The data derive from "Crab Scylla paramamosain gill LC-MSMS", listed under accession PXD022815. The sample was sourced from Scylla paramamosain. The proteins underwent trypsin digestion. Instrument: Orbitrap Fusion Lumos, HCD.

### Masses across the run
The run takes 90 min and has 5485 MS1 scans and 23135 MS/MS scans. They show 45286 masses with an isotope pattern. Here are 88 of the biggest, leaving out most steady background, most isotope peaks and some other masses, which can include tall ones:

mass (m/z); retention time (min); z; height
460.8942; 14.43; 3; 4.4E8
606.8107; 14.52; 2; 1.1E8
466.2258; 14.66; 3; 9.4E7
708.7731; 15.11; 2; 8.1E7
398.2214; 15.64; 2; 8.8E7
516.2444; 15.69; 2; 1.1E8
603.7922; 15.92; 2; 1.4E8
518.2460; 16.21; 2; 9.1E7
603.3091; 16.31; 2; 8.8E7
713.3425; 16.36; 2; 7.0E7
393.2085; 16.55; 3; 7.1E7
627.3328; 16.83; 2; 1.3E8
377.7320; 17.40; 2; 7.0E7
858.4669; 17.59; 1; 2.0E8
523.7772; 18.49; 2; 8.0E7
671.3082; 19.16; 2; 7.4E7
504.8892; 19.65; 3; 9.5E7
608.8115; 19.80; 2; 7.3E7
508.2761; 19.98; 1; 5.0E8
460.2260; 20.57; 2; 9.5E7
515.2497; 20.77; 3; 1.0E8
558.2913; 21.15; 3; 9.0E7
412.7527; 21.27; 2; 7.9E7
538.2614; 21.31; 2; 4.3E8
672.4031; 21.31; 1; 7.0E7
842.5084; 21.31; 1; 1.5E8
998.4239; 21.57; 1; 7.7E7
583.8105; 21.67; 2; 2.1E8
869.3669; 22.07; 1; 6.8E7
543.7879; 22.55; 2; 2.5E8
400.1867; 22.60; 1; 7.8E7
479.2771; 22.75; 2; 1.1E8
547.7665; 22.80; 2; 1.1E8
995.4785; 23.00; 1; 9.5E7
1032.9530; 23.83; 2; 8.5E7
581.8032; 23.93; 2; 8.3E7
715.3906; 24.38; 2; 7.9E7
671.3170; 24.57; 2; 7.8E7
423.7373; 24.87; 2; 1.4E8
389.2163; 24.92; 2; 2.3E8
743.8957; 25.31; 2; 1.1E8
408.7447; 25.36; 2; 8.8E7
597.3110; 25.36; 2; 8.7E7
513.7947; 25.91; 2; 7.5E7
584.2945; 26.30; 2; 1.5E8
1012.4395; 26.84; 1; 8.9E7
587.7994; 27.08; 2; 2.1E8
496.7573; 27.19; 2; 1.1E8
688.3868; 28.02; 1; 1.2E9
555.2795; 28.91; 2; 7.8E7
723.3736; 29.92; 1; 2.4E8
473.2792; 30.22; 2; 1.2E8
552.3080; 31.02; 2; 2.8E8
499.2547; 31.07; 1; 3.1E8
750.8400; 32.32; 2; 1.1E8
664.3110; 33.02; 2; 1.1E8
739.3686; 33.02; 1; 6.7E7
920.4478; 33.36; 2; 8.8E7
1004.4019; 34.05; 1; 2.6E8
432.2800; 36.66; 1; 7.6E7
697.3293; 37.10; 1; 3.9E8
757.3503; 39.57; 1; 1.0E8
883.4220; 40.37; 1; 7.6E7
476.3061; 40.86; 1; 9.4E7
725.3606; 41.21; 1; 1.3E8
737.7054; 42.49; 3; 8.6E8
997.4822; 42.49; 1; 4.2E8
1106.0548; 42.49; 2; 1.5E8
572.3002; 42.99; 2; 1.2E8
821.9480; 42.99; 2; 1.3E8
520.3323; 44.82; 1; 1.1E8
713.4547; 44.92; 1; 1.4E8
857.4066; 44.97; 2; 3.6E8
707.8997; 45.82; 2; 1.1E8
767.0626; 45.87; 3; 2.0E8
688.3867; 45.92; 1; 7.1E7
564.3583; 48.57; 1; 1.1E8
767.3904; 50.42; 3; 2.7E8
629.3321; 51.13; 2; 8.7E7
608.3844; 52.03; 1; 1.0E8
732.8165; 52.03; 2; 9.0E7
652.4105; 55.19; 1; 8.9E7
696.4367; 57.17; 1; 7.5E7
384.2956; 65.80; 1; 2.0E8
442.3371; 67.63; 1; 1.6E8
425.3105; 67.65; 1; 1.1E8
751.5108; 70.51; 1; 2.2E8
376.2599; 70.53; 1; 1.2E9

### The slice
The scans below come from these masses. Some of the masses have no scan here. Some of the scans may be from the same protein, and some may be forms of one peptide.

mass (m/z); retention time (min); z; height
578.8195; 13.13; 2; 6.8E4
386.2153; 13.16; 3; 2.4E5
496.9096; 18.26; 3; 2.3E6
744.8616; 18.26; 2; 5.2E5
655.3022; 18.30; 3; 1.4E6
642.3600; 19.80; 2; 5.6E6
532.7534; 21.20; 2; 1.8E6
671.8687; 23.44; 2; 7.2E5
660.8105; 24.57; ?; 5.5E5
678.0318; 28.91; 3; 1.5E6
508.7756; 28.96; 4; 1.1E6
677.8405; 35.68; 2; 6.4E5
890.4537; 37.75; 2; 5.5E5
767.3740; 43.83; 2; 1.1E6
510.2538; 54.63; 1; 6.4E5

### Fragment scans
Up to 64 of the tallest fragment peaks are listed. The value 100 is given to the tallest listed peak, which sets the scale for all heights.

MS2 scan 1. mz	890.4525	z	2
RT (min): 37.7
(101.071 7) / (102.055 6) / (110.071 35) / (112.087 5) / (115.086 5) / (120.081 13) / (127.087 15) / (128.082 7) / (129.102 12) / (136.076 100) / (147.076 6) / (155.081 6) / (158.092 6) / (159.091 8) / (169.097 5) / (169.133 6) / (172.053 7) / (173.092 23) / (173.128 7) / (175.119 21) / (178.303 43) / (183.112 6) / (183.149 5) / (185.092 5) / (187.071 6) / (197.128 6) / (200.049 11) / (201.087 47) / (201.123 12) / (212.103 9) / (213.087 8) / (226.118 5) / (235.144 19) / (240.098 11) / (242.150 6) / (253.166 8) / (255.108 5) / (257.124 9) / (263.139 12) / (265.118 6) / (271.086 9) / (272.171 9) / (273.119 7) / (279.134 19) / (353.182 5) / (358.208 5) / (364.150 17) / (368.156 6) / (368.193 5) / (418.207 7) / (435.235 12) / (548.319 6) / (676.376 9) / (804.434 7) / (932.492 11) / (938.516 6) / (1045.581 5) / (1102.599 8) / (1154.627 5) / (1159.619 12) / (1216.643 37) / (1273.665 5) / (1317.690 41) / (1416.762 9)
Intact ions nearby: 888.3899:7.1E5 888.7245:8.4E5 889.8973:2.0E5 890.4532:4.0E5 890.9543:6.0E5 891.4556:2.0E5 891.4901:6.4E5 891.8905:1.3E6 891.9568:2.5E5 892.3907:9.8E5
Ions assigned: 279.134 -> y2 +PY, 435.235 -> y3 +R, 548.319 -> y4 +L, 676.376 -> y5 +Q, 804.434 -> y6 +Q, 932.492 -> y7 +Q, 1045.581 -> y8 +L, 1102.599 -> y9 +G, 1159.619 -> y10 +G, 1216.643 -> y11 +G, 1317.690 -> y12 +T, 1416.762 -> y13 +V, 201.087 -> b2 +AE, 364.150 -> b3 +Y, 418.207 -> y3-NH3, 173.092 -> a2, 173.128 -> int. VT-CO, 183.112 -> int. VT-H2O, 201.123 -> int. VT, 235.144 -> int. YV-CO, 242.150 -> int. LQ, 257.124 -> int. QQ, 263.139 -> int. YV, 273.119 -> int. TGGG, 101.071 -> imm(Q), 102.055 -> imm(E), 112.087 -> imm(R-NH3), 136.076 -> imm(Y)
Peptide call: AEYVTGGGLQQQLRPY
Probability correct: 99%

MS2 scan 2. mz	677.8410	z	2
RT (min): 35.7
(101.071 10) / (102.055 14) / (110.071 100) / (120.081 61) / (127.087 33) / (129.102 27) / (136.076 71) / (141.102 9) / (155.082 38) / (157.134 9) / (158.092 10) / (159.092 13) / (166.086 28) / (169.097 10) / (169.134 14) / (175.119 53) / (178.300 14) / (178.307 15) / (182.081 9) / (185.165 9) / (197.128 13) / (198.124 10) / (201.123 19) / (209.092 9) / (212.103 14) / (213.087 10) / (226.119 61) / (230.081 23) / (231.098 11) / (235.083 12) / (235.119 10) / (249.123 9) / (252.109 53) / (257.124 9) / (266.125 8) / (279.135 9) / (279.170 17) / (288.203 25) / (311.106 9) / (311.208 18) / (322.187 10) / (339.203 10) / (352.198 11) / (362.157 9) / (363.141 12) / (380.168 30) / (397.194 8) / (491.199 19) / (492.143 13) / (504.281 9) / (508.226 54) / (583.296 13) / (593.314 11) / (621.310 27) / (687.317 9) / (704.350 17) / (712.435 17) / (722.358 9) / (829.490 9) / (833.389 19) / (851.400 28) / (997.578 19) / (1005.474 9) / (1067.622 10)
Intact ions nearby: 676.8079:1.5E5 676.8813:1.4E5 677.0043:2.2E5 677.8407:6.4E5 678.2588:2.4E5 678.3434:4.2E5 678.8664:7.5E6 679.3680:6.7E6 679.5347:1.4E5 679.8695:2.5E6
Ions assigned: 166.086 -> y1 +F, 279.170 -> y2 +L, 504.281 -> y5 +PGA, 252.109 -> b2 +NH, 380.168 -> b3 +Q, 508.226 -> b4 +Q, 621.310 -> b5 +I, 722.358 -> b6 +T, 851.400 -> b7 +E, 1005.474 -> b9 +PG, 235.083 -> b2-NH3, 362.157 -> b3-H2O, 363.141 -> b3-NH3, 491.199 -> b4-NH3, 704.350 -> b6-H2O, 833.389 -> b7-H2O, 593.314 -> a5, 127.087 -> int. PG-CO, 155.082 -> int. PG, 213.087 -> int. TE-H2O, 226.119 -> int. PGA, 231.098 -> int. TE, 257.124 -> int. QQ, 266.125 -> int. HQ, 339.203 -> int. PGAL, 101.071 -> imm(Q), 102.055 -> imm(E), 110.071 -> imm(H), 120.081 -> imm(F)
Peptide call: NHQQITEPGALF
Probability correct: 99%

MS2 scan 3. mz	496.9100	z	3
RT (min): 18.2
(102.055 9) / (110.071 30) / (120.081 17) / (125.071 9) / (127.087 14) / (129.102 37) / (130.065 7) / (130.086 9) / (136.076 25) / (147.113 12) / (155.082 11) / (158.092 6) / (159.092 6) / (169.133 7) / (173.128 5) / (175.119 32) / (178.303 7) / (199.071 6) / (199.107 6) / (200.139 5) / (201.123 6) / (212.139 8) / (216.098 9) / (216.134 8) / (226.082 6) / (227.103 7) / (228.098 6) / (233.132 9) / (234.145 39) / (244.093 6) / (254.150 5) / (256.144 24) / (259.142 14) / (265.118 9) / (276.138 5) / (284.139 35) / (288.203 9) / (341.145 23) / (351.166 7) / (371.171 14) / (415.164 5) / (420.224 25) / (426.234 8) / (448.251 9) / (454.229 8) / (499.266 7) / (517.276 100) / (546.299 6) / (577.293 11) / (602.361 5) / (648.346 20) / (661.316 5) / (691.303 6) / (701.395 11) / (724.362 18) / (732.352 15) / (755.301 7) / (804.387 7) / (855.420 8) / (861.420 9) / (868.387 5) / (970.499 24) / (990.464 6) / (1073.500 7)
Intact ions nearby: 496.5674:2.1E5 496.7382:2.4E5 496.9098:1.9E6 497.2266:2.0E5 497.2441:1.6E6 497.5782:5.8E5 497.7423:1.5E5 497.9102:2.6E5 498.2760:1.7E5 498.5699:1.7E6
Ions assigned: 147.113 -> y1 +K, 234.145 -> y2 +S, 420.224 -> y3 +W, 517.276 -> y4 +P, 259.142 -> y4(2+), 970.499 -> y8, 244.093 -> b2 +NE, 129.102 -> y1-H2O, 130.086 -> y1-NH3, 216.134 -> y2-H2O, 499.266 -> y4-H2O, 226.082 -> b2-H2O, 216.098 -> a2, 341.145 -> int. PEN, 371.171 -> int. PWS, 454.229 -> int. PENI, 102.055 -> imm(E), 159.092 -> imm(W)
Peptide call: NEM(ox)KPENIPWSK
Probability correct: 99%

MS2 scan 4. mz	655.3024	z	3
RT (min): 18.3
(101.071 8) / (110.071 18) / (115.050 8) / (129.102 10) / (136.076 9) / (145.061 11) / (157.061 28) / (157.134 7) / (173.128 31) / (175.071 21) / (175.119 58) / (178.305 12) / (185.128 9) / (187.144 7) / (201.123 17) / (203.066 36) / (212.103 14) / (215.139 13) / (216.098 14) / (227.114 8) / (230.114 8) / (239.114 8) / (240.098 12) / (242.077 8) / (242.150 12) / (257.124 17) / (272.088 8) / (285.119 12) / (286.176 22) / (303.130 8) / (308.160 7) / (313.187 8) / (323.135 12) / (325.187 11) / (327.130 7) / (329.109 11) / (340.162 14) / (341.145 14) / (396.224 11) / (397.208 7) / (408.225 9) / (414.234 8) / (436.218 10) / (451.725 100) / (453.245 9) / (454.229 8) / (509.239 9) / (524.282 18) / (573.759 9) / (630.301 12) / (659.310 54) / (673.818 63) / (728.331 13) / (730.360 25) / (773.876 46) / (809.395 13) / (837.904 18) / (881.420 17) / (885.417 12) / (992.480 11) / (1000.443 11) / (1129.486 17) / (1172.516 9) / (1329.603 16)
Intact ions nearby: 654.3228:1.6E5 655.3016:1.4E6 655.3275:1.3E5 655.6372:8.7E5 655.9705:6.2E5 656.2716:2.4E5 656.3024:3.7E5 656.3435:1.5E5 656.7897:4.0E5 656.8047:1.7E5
Ions assigned: 175.119 -> y1 +R, 659.310 -> y6, 451.725 -> y8(2+) +SR, 509.239 -> y9(2+) +D, 573.759 -> y10(2+) +E, 630.301 -> y11(2+) +I, 673.818 -> y12(2+) +S, 730.360 -> y13(2+) +I, 773.876 -> y14(2+) +S, 809.395 -> y15(2+) +A, 837.904 -> y16(2+) +G, 881.420 -> y17(2+) +S, 203.066 -> b2 +SD, 885.417 -> y8-NH3, 1000.443 -> y9-NH3, 1129.486 -> y10-NH3, 1329.603 -> y12-NH3, 272.088 -> b3-H2O, 329.109 -> b4-H2O, 175.071 -> a2, 145.061 -> int. SG, 173.128 -> int. SI-CO, 201.123 -> int. SI, 216.098 -> int. TN, 303.130 -> int. SGAS
Peptide call: SDSGASISIEDSRPGTNDR
Probability correct: 99%

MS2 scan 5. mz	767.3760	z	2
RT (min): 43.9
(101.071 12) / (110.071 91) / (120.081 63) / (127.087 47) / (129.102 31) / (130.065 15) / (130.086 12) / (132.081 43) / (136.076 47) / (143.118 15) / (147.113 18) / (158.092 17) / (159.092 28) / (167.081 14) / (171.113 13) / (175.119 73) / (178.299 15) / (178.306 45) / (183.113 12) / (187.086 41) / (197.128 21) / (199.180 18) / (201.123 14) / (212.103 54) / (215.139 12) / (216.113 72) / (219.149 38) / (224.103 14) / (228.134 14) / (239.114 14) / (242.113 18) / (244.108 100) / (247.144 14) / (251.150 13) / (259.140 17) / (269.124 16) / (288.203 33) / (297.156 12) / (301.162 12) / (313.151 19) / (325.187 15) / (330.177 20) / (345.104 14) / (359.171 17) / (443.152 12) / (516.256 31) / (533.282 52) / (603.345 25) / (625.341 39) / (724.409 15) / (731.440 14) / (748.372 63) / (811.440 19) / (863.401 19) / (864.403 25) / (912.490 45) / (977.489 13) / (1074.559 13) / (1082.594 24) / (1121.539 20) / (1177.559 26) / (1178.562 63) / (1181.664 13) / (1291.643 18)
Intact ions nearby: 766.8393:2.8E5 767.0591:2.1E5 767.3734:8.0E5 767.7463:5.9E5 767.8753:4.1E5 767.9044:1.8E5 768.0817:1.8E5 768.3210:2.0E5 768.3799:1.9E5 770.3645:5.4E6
Ions assigned: 175.119 -> y1 +R, 533.282 -> y4 +PNF, 748.372 -> y6 +SQ, 863.401 -> y7 +D, 1177.559 -> y11, 244.108 -> b2 +GW, 158.092 -> y1-NH3, 516.256 -> y4-NH3, 216.113 -> a2, 228.134 -> int. LGG, 313.151 -> int. SQP, 359.171 -> int. PNF, 101.071 -> imm(Q), 120.081 -> imm(F), 159.092 -> imm(W)
Peptide call: GWLGGSLDSQPNFR
Probability correct: 90%

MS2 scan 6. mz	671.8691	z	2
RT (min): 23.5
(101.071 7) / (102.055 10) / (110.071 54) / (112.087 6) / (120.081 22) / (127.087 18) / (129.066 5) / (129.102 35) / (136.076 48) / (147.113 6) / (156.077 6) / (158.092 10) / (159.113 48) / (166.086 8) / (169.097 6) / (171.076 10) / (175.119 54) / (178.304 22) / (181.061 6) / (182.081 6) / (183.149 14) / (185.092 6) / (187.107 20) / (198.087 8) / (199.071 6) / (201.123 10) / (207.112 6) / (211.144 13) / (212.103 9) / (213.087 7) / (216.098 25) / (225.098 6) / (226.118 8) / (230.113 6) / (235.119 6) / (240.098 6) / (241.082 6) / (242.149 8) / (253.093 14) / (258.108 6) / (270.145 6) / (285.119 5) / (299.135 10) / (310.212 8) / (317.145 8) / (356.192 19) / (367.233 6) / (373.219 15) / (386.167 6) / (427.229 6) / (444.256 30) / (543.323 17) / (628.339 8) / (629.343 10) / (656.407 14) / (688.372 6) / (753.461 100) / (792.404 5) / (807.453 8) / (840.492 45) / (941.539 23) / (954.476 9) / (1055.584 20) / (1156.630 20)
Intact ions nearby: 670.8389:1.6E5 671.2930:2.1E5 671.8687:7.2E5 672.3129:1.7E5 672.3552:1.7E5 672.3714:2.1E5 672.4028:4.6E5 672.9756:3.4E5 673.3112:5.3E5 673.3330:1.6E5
Ions assigned: 175.119 -> y1 +R, 373.219 -> y3 +PT, 444.256 -> y4 +A, 543.323 -> y5 +V, 656.407 -> y6 +L, 753.461 -> y7 +P, 840.492 -> y8 +S, 941.539 -> y9 +T, 1055.584 -> y10 +N, 1156.630 -> y11 +T, 187.107 -> b2 +SV, 158.092 -> y1-NH3, 356.192 -> y3-NH3, 427.229 -> y4-NH3, 169.097 -> b2-H2O, 270.145 -> b3-H2O, 159.113 -> a2, 183.149 -> int. PL-CO, 185.092 -> int. SP, 198.087 -> int. TN-H2O, 201.123 -> int. VT, 211.144 -> int. PL, 216.098 -> int. TN, 299.135 -> int. TNT-H2O, 310.212 -> int. PLV, 317.145 -> int. TNT, 112.087 -> imm(R-NH3)
Peptide call: SVTNTSPLVAPTR
Probability correct: 99%

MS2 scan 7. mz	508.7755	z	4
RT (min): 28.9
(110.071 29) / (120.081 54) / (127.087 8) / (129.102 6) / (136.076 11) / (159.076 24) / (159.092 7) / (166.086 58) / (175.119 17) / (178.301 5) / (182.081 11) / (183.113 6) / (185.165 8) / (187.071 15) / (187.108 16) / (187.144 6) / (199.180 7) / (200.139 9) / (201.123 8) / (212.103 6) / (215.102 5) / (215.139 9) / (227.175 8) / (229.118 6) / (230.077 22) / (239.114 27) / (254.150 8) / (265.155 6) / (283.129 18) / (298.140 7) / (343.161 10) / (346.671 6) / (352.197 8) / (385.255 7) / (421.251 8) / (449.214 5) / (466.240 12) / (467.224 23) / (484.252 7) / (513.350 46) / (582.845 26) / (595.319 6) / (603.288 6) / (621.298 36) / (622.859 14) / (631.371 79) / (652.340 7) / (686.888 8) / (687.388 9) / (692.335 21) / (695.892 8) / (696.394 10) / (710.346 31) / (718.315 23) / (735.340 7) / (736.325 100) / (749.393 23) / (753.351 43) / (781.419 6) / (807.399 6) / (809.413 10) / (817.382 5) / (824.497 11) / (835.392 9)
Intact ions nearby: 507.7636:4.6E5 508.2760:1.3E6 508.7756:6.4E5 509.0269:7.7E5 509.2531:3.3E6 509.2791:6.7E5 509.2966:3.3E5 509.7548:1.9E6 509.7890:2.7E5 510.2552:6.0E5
Ions assigned: 175.119 -> y1 +R, 385.255 -> y3 +PL, 513.350 -> y4 +K, 824.497 -> y7 +PVD, 582.845 -> y10(2+) +PSR, 631.371 -> y11(2+) +P, 421.251 -> y11(3+), 695.892 -> y12(2+) +E, 187.071 -> b2 +DA, 622.859 -> y11-NH3(2+), 686.888 -> y12-H2O(2+), 159.076 -> a2, 343.161 -> int. LDN, 652.340 -> int. PSRPVD, 687.388 -> y12-H2O(2+)+i, 696.394 -> y12(2+)+i
Peptide call: DALDNIEPPSRPVDKPLR
Probability correct: 90%

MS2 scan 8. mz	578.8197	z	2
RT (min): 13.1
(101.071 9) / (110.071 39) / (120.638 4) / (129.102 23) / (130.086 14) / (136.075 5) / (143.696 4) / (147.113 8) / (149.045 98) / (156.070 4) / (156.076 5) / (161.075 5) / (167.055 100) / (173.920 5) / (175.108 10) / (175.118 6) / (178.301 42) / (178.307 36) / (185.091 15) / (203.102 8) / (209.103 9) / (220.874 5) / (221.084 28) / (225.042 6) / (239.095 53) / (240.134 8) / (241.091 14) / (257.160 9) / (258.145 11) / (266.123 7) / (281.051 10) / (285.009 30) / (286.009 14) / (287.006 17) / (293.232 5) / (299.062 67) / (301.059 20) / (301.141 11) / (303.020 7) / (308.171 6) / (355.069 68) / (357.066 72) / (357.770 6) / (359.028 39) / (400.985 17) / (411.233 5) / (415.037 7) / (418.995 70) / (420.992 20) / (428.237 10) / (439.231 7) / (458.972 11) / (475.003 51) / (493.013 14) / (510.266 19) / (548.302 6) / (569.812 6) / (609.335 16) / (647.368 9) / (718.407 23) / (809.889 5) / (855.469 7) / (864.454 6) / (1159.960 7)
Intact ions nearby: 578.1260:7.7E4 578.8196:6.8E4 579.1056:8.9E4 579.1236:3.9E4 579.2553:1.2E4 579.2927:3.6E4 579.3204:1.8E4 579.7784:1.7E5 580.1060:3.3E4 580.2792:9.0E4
Ions assigned: 147.113 -> y1 +K, 548.302 -> y5, 647.368 -> y6 +V, 718.407 -> y7 +A, 855.469 -> y8 +H, 428.237 -> y8(2+), 203.102 -> b2 +TT, 439.231 -> b4 +VH, 510.266 -> b5 +A, 609.335 -> b6 +V, 129.102 -> y1-H2O, 130.086 -> y1-NH3, 257.160 -> y2-H2O, 258.145 -> y2-NH3, 185.091 -> b2-H2O, 864.454 -> b9-H2O, 175.108 -> a2, 411.233 -> a4, 569.812 -> p-H2O(2+), 101.071 -> imm(Q), 110.071 -> imm(H)
Peptide call: TTVHAVTATQK
Probability correct: 99%

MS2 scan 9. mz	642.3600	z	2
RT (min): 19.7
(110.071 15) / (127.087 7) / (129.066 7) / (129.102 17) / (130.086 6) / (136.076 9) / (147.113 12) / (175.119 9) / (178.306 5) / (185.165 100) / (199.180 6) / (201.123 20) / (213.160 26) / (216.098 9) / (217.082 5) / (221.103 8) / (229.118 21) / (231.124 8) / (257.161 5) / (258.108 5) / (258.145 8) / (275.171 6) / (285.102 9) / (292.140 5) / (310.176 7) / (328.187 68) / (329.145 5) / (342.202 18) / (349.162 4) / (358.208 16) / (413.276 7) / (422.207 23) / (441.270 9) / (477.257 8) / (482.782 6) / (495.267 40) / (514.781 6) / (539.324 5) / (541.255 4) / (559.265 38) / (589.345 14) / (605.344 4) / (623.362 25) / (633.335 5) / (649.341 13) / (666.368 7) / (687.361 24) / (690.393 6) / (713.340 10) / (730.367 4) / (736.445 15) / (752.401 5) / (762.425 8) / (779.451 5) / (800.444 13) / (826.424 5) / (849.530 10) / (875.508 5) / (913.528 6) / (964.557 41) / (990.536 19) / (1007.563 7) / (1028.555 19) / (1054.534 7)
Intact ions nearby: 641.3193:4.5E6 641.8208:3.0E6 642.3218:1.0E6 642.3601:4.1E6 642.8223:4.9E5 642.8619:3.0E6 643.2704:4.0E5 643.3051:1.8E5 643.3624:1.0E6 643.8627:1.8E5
Ions assigned: 147.113 -> y1 +K, 275.171 -> y2 +Q, 422.207 -> y3 +M(ox), 559.265 -> y4 +H, 730.367 -> y5 +K(carb), 213.160 -> b2 +VI, 328.187 -> b3 +D, 441.270 -> b4 +L, 129.102 -> y1-H2O, 130.086 -> y1-NH3, 257.161 -> y2-H2O, 258.145 -> y2-NH3, 358.208 -> y3-CH4SO, 495.267 -> y4-CH4SO, 541.255 -> y4-H2O, 666.368 -> y5-CH4SO, 713.340 -> y5-NH3, 779.451 -> y6-CH4SO, 826.424 -> y6-NH3, 1007.563 -> y8-CH4SO, 1054.534 -> y8-NH3, 310.176 -> b3-H2O, 185.165 -> a2, 413.276 -> a4, 342.202 -> int. IDL, 110.071 -> imm(H)
Peptide call: VIDLIK(carb)HM(ox)QK
Probability correct: 75%
Close rivals: (carb)-VIDLIKHM(ox)QK, probability 10%; another sequence or form, probability 15%

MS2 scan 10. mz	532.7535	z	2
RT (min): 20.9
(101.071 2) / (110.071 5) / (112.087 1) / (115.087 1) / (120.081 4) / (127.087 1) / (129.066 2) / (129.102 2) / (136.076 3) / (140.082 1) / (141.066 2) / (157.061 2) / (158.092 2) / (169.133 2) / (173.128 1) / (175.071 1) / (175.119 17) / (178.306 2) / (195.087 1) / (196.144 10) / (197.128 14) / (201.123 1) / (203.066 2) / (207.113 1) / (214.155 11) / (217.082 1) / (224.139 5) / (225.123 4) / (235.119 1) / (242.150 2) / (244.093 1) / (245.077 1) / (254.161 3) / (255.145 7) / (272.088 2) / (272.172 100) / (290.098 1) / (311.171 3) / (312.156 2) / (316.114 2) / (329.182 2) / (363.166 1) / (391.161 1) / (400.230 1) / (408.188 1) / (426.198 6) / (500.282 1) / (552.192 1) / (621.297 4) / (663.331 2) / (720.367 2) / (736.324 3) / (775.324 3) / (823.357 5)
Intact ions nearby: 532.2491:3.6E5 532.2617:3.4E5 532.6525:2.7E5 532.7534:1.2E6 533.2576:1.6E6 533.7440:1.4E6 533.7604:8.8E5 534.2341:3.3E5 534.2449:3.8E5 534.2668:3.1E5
Ions assigned: 175.119 -> y1 +R, 272.172 -> y2 +P, 621.297 -> y5 +SFD, 736.324 -> y6 +N(deam), 823.357 -> y7 +S, 242.150 -> b2 +QL, 329.182 -> b3 +S, 158.092 -> y1-NH3, 254.161 -> y2-H2O, 255.145 -> y2-NH3, 224.139 -> b2-H2O, 225.123 -> b2-NH3, 311.171 -> b3-H2O, 312.156 -> b3-NH3, 426.198 -> b4-H2O, 775.324 -> b7-H2O, 101.071 -> a1, 214.155 -> a2, 173.128 -> int. LS-CO, 175.071 -> int. SN(deam)-CO, 201.123 -> int. LS, 203.066 -> int. SN(deam), 272.088 -> int. SN(deam)S-H2O, 290.098 -> int. SN(deam)S, 112.087 -> imm(R-NH3), 120.081 -> imm(F)
Peptide call: QLSN(deam)SFDPR
Probability correct: 98%

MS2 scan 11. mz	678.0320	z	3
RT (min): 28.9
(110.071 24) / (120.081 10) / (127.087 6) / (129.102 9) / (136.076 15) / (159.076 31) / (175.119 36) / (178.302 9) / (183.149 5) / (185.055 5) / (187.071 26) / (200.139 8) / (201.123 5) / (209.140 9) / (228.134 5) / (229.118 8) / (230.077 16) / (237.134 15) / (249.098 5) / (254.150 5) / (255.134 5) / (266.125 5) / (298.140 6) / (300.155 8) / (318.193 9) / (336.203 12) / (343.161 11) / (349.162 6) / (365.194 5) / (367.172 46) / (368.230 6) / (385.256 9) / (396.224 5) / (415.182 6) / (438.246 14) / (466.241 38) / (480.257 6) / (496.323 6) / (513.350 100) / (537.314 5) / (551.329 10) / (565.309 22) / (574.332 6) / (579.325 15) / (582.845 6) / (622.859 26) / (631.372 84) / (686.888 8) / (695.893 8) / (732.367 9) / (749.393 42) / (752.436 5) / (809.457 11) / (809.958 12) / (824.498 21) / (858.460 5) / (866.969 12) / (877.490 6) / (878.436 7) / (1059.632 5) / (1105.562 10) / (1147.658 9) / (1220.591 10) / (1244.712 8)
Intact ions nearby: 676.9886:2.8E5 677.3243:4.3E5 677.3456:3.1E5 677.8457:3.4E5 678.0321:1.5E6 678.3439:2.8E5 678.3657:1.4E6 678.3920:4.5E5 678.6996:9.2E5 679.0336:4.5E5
The same neutral mass as scan 7, in a different charge state and at about the same time. Recurring here: scan 7's b2, y1, y3, y4, y7, y10(2+), y11(2+) and y12(2+).
Ions assigned: 175.119 -> y1 +R, 385.256 -> y3 +PL, 513.350 -> y4 +K, 824.498 -> y7 +PVD, 582.845 -> y10(2+) +PSR, 631.372 -> y11(2+) +P, 695.893 -> y12(2+) +E, 752.436 -> y13(2+) +I, 809.457 -> y14(2+) +N, 866.969 -> y15(2+) +D, 187.071 -> b2 +DA, 300.155 -> b3 +L, 415.182 -> b4 +D, 368.230 -> y3-NH3, 496.323 -> y4-NH3, 1147.658 -> y10-NH3, 574.332 -> y10-NH3(2+), 1244.712 -> y11-NH3, 622.859 -> y11-NH3(2+), 686.888 -> y12-H2O(2+), 858.460 -> y15-NH3(2+), 159.076 -> a2, 200.139 -> int. NI-CO, 201.123 -> int. LD-CO, 228.134 -> int. NI, 229.118 -> int. LD, 230.077 -> int. DN, 343.161 -> int. LDN, 438.246 -> int. PPSR, 537.314 -> int. PSRPV, 809.958 -> y14(2+)+i
Peptide call: DALDNIEPPSRPVDKPLR
Probability correct: 99%

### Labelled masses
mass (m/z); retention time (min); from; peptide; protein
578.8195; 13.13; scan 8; TTVHAVTATQK; Glyceraldehyde-3-phosphate dehydrogenase (A0AAW0USP9)
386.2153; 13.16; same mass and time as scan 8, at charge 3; TTVHAVTATQK; Glyceraldehyde-3-phosphate dehydrogenase (A0AAW0USP9)
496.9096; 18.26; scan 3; NEM(ox)KPENIPWSK; Glyceraldehyde-3-phosphate dehydrogenase (A0AAW0USP9)
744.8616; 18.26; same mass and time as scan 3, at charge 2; NEM(ox)KPENIPWSK; Glyceraldehyde-3-phosphate dehydrogenase (A0AAW0USP9)
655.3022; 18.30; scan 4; SDSGASISIEDSRPGTNDR; K Homology domain-containing protein (A0AAW0USV5)
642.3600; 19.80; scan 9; VIDLIK(carb)HM(ox)QK (site uncertain); Glyceraldehyde-3-phosphate dehydrogenase (A0AAW0USP9)
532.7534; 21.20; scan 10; QLSN(deam)SFDPR; Tyrosinase copper-binding domain-containing protein (A0AAW0UDF1)
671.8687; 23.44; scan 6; SVTNTSPLVAPTR; Malate dehydrogenase (A0AAW0TG09)
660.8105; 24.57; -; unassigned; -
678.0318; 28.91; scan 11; DALDNIEPPSRPVDKPLR; Elongation factor 1-alpha (A0AAW0TYU7)
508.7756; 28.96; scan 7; DALDNIEPPSRPVDKPLR; Elongation factor 1-alpha (A0AAW0TYU7)
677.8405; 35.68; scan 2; NHQQITEPGALF; Integrin alpha-2 domain-containing protein (A0AAW0TEJ4)
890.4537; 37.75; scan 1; AEYVTGGGLQQQLRPY; Uncharacterized protein (A0AAW0UY49)
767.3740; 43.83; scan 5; GWLGGSLDSQPNFR; Integrin alpha-2 domain-containing protein (A0AAW0TEJ4)
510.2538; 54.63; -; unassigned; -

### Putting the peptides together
- Scans 2 and 5: 2 peptides of Integrin alpha-2 domain-containing protein (O3P69_016477, A0AAW0TEJ4). These scans cover residues 79-90 and 128-141 of its 1068 residues.
- Scans 3, 8 and 9: 3 peptides of Glyceraldehyde-3-phosphate dehydrogenase (O3P69_000981, A0AAW0USP9). These scans cover residues 75-86, 173-183 and 321-330 of its 334 residues.